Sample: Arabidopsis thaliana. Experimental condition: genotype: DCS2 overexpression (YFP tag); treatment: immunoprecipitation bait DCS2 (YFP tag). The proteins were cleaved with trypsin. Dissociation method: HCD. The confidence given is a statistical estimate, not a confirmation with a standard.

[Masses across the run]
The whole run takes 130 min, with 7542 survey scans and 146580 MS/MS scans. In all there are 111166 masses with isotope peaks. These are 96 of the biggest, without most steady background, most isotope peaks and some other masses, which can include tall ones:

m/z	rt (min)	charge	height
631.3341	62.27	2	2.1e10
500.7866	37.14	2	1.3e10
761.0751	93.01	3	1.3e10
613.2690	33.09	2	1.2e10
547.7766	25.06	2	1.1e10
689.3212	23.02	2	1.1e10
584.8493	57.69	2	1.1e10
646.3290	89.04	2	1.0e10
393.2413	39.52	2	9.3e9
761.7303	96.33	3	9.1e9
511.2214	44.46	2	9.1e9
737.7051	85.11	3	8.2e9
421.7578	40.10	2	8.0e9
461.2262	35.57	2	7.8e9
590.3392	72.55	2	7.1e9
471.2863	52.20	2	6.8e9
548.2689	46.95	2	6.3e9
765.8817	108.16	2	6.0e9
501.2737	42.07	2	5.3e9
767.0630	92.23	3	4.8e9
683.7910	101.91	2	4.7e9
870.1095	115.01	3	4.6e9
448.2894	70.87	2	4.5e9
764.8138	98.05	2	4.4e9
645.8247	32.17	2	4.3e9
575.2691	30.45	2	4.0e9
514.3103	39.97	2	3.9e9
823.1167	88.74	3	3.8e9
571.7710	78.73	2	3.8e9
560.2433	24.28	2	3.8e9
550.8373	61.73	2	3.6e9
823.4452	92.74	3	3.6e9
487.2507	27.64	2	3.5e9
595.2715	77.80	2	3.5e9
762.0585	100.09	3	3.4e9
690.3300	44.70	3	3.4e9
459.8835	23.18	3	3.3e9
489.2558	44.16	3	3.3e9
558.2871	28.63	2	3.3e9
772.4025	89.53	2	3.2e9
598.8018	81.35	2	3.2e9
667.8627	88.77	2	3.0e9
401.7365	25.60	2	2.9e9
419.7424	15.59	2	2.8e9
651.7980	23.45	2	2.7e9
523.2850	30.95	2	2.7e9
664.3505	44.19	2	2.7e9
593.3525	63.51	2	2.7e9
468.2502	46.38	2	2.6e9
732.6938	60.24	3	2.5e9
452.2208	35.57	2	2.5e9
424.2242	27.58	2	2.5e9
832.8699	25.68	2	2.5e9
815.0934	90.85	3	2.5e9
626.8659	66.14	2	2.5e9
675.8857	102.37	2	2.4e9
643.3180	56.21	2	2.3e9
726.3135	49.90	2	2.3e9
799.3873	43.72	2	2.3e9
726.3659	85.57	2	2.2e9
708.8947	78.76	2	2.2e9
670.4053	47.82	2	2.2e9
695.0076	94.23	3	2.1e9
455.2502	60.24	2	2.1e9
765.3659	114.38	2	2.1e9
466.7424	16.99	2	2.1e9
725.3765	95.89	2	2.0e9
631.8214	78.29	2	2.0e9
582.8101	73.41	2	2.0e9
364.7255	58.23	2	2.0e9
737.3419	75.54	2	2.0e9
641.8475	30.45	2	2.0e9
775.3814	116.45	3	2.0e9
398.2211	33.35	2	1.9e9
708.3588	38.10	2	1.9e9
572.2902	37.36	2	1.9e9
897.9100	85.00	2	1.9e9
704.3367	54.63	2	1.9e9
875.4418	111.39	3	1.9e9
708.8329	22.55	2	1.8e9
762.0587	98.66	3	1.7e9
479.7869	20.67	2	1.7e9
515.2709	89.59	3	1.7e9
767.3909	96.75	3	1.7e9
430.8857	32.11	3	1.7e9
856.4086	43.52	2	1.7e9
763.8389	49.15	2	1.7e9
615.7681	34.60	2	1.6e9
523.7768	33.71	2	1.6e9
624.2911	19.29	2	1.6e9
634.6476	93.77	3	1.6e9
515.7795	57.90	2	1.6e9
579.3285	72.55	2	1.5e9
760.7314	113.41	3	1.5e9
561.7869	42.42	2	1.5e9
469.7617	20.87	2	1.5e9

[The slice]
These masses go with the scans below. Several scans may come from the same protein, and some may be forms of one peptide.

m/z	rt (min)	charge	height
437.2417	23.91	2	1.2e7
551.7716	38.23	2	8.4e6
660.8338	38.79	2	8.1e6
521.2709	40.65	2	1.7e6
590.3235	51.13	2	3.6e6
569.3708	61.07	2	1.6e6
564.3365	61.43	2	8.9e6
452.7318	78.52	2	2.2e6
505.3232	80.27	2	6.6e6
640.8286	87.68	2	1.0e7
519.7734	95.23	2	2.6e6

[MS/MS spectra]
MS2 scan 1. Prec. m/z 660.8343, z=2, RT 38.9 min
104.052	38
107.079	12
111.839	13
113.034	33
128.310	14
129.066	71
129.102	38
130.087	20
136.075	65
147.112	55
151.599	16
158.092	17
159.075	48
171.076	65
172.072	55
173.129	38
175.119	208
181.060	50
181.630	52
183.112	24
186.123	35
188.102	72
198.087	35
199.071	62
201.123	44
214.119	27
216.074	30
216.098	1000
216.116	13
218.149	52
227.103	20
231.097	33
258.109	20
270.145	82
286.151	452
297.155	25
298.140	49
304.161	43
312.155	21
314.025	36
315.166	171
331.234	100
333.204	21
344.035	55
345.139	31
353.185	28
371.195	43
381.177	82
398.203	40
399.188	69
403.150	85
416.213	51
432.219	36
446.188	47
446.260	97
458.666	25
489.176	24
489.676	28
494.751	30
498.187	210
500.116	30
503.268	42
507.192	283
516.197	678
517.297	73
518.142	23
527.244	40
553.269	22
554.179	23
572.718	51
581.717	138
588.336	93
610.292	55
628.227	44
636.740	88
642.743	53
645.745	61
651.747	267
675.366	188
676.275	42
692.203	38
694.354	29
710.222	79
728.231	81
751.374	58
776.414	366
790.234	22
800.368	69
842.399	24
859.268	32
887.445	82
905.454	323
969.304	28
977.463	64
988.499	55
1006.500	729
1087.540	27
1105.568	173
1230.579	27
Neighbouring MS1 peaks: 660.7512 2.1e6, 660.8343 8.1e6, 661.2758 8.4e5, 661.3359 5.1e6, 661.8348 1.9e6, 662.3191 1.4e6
Suggested sequence: TNVTETSAADLAK [99%]
Protein: At1g63610 (F24D7.19, Q9CAC8)
Interpreted peaks: {"y1": 147.112, "y2": 218.149, "y3": 331.234, "y4": 446.260, "y5": 517.297, "y6": 588.336, "y7": 675.366, "y8": 776.414, "y9": 905.454, "y10": 1006.500, "y11": 1105.568, "b2": 216.098, "b3": 315.166, "b4": 416.213, "y1-H2O": 129.102, "y1-NH3": 130.087, "y2-NH3": 201.123, "y9-H2O": 887.445, "y10-H2O": 988.499, "y10-H2O++": 494.751, "b2-H2O": 198.087, "b2-NH3": 199.071, "b3-H2O": 297.155, "b3-NH3": 298.140, "b4-H2O": 398.203, "b4-NH3": 399.188, "b5-H2O": 527.244, "a2": 188.102, "internal-SA": 159.075, "internal-NV-CO": 186.123, "internal-NV": 214.119, "internal-TE": 231.097, "internal-AAD": 258.109, "internal-SAAD": 345.139, "internal-AADL": 371.195}

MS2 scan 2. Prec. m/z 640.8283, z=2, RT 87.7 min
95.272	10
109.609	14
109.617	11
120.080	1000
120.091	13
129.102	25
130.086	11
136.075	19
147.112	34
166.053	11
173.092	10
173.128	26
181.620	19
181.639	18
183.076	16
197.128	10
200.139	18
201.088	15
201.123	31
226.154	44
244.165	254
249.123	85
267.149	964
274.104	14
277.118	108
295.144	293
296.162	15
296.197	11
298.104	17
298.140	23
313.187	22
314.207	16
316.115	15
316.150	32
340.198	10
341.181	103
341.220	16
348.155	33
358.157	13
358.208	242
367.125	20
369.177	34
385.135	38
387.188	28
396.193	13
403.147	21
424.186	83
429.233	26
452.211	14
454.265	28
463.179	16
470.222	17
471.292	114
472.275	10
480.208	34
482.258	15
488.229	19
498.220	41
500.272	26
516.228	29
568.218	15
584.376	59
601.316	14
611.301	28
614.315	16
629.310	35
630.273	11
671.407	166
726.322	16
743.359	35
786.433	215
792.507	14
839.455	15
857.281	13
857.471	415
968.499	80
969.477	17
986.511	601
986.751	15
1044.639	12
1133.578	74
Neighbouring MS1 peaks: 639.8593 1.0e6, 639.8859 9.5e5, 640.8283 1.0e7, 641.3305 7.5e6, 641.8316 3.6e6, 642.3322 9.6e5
Suggested sequence: FFEADSLLNPK [99%]
Protein: Protein TIC 214 (TIC214, P56785)
Interpreted peaks: {"y1": 147.112, "y2": 244.165, "y3": 358.208, "y4": 471.292, "y5": 584.376, "y6": 671.407, "y7": 786.433, "y8": 857.471, "y9": 986.511, "y10": 1133.578, "b2": 295.144, "b3": 424.186, "y1-H2O": 129.102, "y1-NH3": 130.086, "y2-H2O": 226.154, "y3-H2O": 340.198, "y3-NH3": 341.181, "y4-NH3": 454.265, "y8-H2O": 839.455, "y9-H2O": 968.499, "a2": 267.149, "a3": 396.193, "internal-EA-CO": 173.092, "internal-SL-CO": 173.128, "internal-EA-H2O": 183.076, "internal-EA": 201.088, "internal-SL": 201.123, "internal-FE-CO": 249.123, "internal-ADS": 274.104, "internal-FE": 277.118, "internal-SLL-H2O": 296.197, "internal-EAD-H2O": 298.104, "internal-DSL-H2O": 298.140, "internal-SLL": 314.207, "internal-EAD": 316.115, "internal-DSL": 316.150, "internal-LLN": 341.220, "internal-FEA": 348.155, "internal-ADSL": 387.188, "internal-EADS": 403.147, "internal-DSLL": 429.233, "internal-FEAD": 463.179, "imm(F)": 120.080}

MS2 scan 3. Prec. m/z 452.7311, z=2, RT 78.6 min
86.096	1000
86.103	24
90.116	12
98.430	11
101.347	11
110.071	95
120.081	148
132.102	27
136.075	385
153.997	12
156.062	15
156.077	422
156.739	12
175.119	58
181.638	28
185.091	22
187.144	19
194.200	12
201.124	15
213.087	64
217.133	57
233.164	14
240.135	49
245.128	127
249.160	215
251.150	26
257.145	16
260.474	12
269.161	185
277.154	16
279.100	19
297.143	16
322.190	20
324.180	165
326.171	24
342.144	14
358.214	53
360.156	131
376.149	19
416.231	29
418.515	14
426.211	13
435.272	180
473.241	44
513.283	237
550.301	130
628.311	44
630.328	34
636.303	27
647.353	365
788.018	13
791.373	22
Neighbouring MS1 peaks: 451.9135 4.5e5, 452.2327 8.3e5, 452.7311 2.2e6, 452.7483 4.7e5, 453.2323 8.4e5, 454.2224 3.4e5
Suggested sequence: IYDPFLH [99%]
Protein: Protein TIC 214 (TIC214, P56785)
Interpreted peaks: {"y1": 156.077, "y2": 269.161, "y3": 416.231, "y4": 513.283, "y4++": 257.145, "y5": 628.311, "y6": 791.373, "b2": 277.154, "b5": 636.303, "y2-H2O": 251.150, "a2": 249.160, "internal-DP-CO": 185.091, "internal-DP": 213.087, "internal-PF-CO": 217.133, "internal-PF": 245.128, "internal-YD": 279.100, "internal-PFL": 358.214, "internal-DPF": 360.156, "internal-YDP": 376.149, "internal-DPFL": 473.241, "imm(L/I)": 86.096, "imm(H)": 110.071, "imm(F)": 120.081, "imm(Y)": 136.075}

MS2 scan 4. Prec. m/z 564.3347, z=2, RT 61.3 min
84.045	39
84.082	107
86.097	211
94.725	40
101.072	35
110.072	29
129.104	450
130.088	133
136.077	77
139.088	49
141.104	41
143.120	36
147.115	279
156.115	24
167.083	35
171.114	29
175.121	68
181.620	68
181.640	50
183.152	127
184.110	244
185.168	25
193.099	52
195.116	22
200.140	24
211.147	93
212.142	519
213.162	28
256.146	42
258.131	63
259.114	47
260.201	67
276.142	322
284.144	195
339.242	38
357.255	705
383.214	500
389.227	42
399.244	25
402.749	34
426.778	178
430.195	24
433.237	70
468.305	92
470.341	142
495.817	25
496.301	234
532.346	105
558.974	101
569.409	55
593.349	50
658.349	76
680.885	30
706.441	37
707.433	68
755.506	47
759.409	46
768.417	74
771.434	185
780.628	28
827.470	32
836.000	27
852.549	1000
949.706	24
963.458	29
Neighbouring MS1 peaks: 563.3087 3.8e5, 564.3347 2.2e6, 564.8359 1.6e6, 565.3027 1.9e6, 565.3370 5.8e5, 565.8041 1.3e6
Suggested sequence: M(ox)KPWVIPIK [99%]
Protein: Protein TIC 214 (TIC214, P56785)
Interpreted peaks: {"y1": 147.115, "y2": 260.201, "y3": 357.255, "y4": 470.341, "y5": 569.409, "y7": 852.549, "y7++": 426.778, "b2": 276.142, "b5": 658.349, "b6": 771.434, "y1-H2O": 129.104, "y1-NH3": 130.088, "y3-H2O": 339.242, "b2-CH4SO": 212.142, "b2-H2O": 258.131, "b2-NH3": 259.114, "b6-CH4SO": 707.433, "precursor-CH4SO++": 532.346, "internal-IP-CO": 183.152, "internal-VI-CO": 185.168, "internal-IP": 211.147, "internal-VI": 213.162, "internal-PW-CO": 256.146, "internal-PW": 284.144, "internal-PWV": 383.214, "internal-WVI": 399.244, "internal-PWVI": 496.301, "internal-PWVIP": 593.349, "internal-PWVIPI": 706.441, "imm(K-NH3)": 84.082, "imm(L/I)": 86.097}

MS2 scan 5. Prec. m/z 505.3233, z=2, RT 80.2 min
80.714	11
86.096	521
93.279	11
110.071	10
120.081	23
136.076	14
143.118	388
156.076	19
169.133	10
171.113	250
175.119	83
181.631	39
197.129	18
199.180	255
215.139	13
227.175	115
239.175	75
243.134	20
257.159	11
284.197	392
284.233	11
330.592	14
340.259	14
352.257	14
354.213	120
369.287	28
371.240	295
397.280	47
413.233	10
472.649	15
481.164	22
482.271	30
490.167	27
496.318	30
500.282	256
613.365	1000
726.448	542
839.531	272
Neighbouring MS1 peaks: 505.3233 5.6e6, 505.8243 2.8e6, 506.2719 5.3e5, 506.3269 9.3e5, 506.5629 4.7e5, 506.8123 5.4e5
Suggested sequence: GILIIEPVR [99%]
Protein: Protein TIC 214 (TIC214, P56785)
Interpreted peaks: {"y1": 175.119, "y3": 371.240, "y4": 500.282, "y5": 613.365, "y6": 726.448, "y7": 839.531, "b2": 171.113, "b3": 284.197, "b4": 397.280, "y2-NH3": 257.159, "y3-NH3": 354.213, "y4-H2O": 482.271, "a2": 143.118, "a4": 369.287, "precursor-H2O++": 496.318, "internal-PV-CO": 169.133, "internal-PV": 197.129, "internal-IL-CO": 199.180, "internal-IE-CO": 215.139, "internal-IL": 227.175, "internal-IE": 243.134, "internal-ILI": 340.259, "imm(L/I)": 86.096}

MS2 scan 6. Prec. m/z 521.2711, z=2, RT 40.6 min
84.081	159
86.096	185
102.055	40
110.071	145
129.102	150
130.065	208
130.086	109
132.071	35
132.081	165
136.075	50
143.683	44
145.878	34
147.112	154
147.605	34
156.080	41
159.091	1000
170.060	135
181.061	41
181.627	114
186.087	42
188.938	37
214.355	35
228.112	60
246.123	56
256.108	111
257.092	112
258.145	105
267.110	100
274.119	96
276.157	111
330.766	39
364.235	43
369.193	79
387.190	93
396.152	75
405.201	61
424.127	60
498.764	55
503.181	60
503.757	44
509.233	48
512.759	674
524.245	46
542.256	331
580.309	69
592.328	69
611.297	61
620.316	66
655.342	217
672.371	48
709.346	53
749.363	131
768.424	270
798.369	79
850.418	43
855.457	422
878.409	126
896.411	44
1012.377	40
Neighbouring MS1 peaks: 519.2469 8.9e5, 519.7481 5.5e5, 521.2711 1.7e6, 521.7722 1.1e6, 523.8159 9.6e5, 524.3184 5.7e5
Suggested sequence: WSLIHEEK [99%]
Protein: Protein TIC 214 (TIC214, P56785)
Interpreted peaks: {"y1": 147.112, "y2": 276.157, "y3": 405.201, "y4": 542.256, "y5": 655.342, "y6": 768.424, "y7": 855.457, "b2": 274.119, "y1-H2O": 129.102, "y1-NH3": 130.086, "y2-H2O": 258.145, "y3-H2O": 387.190, "y4-H2O": 524.245, "b2-H2O": 256.108, "b3-H2O": 369.193, "a2": 246.123, "precursor-NH3++": 512.759, "internal-HE": 267.110, "internal-LIH": 364.235, "internal-HEE": 396.152, "internal-IHEE": 509.233, "imm(K-NH3)": 84.081, "imm(L/I)": 86.096, "imm(E)": 102.055, "imm(H)": 110.071, "imm(W)": 159.091}

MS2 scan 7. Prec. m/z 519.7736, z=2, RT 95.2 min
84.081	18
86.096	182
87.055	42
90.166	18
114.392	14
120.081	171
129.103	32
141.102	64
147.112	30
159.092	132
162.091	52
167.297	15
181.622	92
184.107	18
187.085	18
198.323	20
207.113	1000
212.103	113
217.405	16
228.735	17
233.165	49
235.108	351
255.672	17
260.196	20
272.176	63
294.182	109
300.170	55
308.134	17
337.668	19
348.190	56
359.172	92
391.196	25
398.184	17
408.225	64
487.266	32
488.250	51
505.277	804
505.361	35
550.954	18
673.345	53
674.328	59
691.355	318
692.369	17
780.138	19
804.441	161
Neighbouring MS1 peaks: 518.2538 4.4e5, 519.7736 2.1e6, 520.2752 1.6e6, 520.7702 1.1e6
Suggested sequence: SFLWPNFK [99%]
Protein: Protein TIC 214 (TIC214, P56785)
Interpreted peaks: {"y1": 147.112, "y2": 294.182, "y3": 408.225, "y4": 505.277, "y5": 691.355, "y6": 804.441, "b2": 235.108, "b3": 348.190, "y1-H2O": 129.103, "y3-NH3": 391.196, "y4-H2O": 487.266, "y4-NH3": 488.250, "y5-NH3": 674.328, "y5-NH3++": 337.668, "a2": 207.113, "internal-PN-CO": 184.107, "internal-PN": 212.103, "internal-LW-CO": 272.176, "internal-LW": 300.170, "internal-PNF": 359.172, "internal-WPN": 398.184, "imm(K-NH3)": 84.081, "imm(L/I)": 86.096, "imm(N)": 87.055, "imm(F)": 120.081, "imm(W)": 159.092}

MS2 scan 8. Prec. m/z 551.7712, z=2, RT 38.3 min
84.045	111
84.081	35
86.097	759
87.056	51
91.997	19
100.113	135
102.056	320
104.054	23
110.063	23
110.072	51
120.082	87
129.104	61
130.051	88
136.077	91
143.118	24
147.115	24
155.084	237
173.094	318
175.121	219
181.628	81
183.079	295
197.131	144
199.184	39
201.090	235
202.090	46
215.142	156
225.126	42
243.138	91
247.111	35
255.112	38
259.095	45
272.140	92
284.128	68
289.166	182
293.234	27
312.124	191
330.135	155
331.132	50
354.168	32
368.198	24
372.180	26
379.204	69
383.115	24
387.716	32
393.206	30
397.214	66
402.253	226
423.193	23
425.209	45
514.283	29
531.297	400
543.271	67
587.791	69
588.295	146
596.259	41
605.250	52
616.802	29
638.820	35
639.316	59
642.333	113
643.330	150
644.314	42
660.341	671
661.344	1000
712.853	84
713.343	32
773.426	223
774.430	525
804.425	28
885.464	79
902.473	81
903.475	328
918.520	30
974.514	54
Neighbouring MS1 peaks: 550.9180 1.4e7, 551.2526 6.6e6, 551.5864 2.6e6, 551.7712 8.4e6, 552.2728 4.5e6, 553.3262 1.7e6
Suggested sequence: EAEIEELNR [99%]
Protein: At1g63610 (F24D7.19, Q9CAC8)
Interpreted peaks: {"y1": 175.121, "y2": 289.166, "y3": 402.253, "y4": 531.297, "y5": 660.341, "y6": 773.426, "y7": 902.473, "b2": 201.090, "b3": 330.135, "y2-NH3": 272.140, "y5-H2O": 642.333, "b2-H2O": 183.079, "b3-H2O": 312.124, "b4-H2O": 425.209, "a1": 102.056, "a2": 173.094, "precursor-NH3++": 543.271, "internal-EI-CO": 215.142, "internal-EI-H2O": 225.126, "internal-EI": 243.138, "internal-EE": 259.095, "internal-EIE": 372.180, "imm(E-H2O)": 84.045, "imm(L/I)": 86.097, "imm(N)": 87.056}

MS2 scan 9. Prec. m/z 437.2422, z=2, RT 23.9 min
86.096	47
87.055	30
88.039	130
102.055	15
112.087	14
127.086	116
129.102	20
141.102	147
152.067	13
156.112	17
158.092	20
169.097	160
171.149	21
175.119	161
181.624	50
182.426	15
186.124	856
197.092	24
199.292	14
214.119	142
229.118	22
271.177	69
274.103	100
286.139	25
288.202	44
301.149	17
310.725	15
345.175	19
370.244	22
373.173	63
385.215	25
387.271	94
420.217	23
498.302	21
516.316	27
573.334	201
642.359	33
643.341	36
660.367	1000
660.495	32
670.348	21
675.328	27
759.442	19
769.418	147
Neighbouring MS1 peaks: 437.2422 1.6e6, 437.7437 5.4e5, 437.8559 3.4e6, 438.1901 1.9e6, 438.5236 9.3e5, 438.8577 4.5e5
Suggested sequence: NVSGEVIR [99%]
Protein: At1g63610 (F24D7.19, Q9CAC8)
Interpreted peaks: {"y1": 175.119, "y2": 288.202, "y3": 387.271, "y4": 516.316, "y5": 573.334, "y6": 660.367, "y7": 759.442, "b2": 214.119, "b3": 301.149, "y1-NH3": 158.092, "y2-NH3": 271.177, "y3-NH3": 370.244, "y4-H2O": 498.302, "y6-H2O": 642.359, "y6-NH3": 643.341, "b2-NH3": 197.092, "a1": 87.055, "a2": 186.124, "internal-EV": 229.118, "internal-SGE": 274.103, "internal-GEV": 286.139, "internal-VSGE": 373.173, "imm(L/I)": 86.096, "imm(E)": 102.055, "imm(R-NH3)": 112.087}

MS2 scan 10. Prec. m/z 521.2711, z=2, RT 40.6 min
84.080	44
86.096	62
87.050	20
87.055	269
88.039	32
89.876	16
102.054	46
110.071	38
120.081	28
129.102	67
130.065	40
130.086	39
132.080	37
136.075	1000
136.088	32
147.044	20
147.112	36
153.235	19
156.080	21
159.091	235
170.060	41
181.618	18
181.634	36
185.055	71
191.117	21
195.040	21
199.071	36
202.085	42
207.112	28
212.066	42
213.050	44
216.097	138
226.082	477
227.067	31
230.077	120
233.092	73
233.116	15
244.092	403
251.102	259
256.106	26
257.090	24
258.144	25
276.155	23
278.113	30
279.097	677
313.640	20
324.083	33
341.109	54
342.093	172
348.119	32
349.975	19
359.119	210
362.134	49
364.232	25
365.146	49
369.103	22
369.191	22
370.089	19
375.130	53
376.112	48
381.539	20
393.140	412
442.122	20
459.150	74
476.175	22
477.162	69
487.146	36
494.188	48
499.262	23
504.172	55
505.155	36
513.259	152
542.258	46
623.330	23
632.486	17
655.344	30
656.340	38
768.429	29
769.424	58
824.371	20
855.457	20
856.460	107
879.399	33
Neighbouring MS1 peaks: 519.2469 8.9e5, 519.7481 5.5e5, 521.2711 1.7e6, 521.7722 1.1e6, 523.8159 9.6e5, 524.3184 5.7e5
Same precursor as scan 6 and at about the same time. Recurring here: that scan's y1, y2, y4, y5, y6 and y7.
Suggested sequence: WSLIHEEK [90%]
Protein: Protein TIC 214 (TIC214, P56785)
Interpreted peaks: {"y1": 147.112, "y2": 276.155, "y4": 542.258, "y5": 655.344, "y6": 768.429, "y7": 855.457, "y1-H2O": 129.102, "y1-NH3": 130.086, "y2-H2O": 258.144, "b2-H2O": 256.106, "b3-H2O": 369.191, "imm(K-NH3)": 84.080, "imm(L/I)": 86.096, "imm(E)": 102.054, "imm(H)": 110.071, "imm(W)": 159.091}

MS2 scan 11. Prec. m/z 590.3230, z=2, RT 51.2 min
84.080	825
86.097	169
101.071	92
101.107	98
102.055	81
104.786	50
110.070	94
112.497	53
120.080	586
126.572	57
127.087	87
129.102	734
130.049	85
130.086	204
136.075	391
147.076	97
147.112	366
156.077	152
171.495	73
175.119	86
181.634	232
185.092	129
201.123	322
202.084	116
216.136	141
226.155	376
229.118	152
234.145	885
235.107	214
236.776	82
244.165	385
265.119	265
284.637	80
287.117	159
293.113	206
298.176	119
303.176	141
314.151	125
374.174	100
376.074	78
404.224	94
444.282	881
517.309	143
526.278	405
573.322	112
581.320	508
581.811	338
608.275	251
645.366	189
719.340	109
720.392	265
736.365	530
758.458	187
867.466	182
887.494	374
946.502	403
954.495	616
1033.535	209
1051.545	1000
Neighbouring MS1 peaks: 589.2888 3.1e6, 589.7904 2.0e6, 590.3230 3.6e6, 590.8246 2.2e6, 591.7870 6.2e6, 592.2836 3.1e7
Suggested sequence: KPSFFEPISK [99%]
Protein: Protein TIC 214 (TIC214, P56785)
Interpreted peaks: {"y1": 147.112, "y2": 234.145, "y4": 444.282, "y5": 573.322, "y6": 720.392, "y7": 867.466, "y8": 954.495, "y9": 1051.545, "y9++": 526.278, "b2": 226.155, "b6": 736.365, "b8": 946.502, "b9": 1033.535, "y1-H2O": 129.102, "y1-NH3": 130.086, "y2-H2O": 216.136, "b6-NH3": 719.340, "a1": 101.107, "precursor-H2O++": 581.320, "precursor-NH3++": 581.811, "internal-PS": 185.092, "internal-IS": 201.123, "internal-SF": 235.107, "internal-PIS": 298.176, "internal-FEP": 374.174, "internal-PSFFE": 608.275, "imm(K-NH3)": 84.080, "imm(L/I)": 86.097, "imm(E)": 102.055, "imm(F)": 120.080}
Probable second peptide in the scan: YEELQITAGR (2+), giving y1 175.119, b2 293.113, y3 303.176, y4 404.224, y5 517.309, y6 645.366, y8 887.494

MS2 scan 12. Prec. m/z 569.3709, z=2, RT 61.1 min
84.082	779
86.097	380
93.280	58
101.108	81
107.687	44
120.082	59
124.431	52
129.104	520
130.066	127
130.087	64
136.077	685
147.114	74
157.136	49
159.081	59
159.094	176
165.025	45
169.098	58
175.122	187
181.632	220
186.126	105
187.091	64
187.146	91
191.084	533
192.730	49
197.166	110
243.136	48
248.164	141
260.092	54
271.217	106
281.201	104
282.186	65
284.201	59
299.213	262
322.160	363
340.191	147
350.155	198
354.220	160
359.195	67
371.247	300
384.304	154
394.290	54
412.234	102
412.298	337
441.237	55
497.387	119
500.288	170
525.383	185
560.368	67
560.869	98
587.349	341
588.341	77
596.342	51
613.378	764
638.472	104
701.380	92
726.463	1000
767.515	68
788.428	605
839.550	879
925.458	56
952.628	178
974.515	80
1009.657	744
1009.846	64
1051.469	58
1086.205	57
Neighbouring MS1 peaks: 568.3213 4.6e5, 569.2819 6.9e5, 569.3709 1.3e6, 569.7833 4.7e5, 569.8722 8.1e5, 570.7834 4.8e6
Relative to scan 5, the neutral mass is about 128.10 Da heavier. Shared peaks include that scan's y1, y3, y4, y5, y6 and y7. Shifted by that mass: that scan's b2 to 299.213 (b3 here), b3 to 412.298 (b4 here), b4 to 525.383 (b5 here).
Suggested sequence: KGILIIEPVR [99%]
Protein: Protein TIC 214 (TIC214, P56785)
Interpreted peaks: {"y1": 175.122, "y3": 371.247, "y4": 500.288, "y5": 613.378, "y6": 726.463, "y7": 839.550, "y8": 952.628, "y9": 1009.657, "b2": 186.126, "b3": 299.213, "b4": 412.298, "b5": 525.383, "b6": 638.472, "b7": 767.515, "y3-NH3": 354.220, "b2-NH3": 169.098, "b3-H2O": 281.201, "b3-NH3": 282.186, "b4-H2O": 394.290, "a1": 101.108, "a3": 271.217, "a4": 384.304, "a5": 497.387, "precursor-H2O++": 560.368, "precursor-NH3++": 560.869, "internal-IE": 243.136, "internal-GIL": 284.201, "internal-IEP": 340.191, "imm(K-NH3)": 84.082, "imm(L/I)": 86.097}

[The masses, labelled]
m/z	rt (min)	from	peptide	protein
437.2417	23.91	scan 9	NVSGEVIR	F24D7.19
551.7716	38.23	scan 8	EAEIEELNR	F24D7.19
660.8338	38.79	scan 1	TNVTETSAADLAK	F24D7.19
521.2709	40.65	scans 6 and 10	WSLIHEEK	TIC214
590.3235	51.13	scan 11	KPSFFEPISK	TIC214
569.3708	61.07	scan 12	KGILIIEPVR	TIC214
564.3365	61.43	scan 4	M(ox)KPWVIPIK	TIC214
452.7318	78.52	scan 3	IYDPFLH	TIC214
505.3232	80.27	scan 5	GILIIEPVR	TIC214
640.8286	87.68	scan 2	FFEADSLLNPK	TIC214
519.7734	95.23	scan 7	SFLWPNFK	TIC214

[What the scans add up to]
- Scans 1, 8 and 9: 3 peptides of At1g63610 (F24D7.19, Q9CAC8). These scans cover residues 195-202, 222-230 and 288-300 of its 340 residues.
- Scans 2, 3, 4, 5, 6, 7, 10, 11 and 12: 8 peptides of Protein TIC 214 (TIC214, P56785). These scans cover residues 433-440, 484-490, 903-912, 1276-1286, 1432-1440, 1607-1616 and 1745-1752 of its 1786 residues.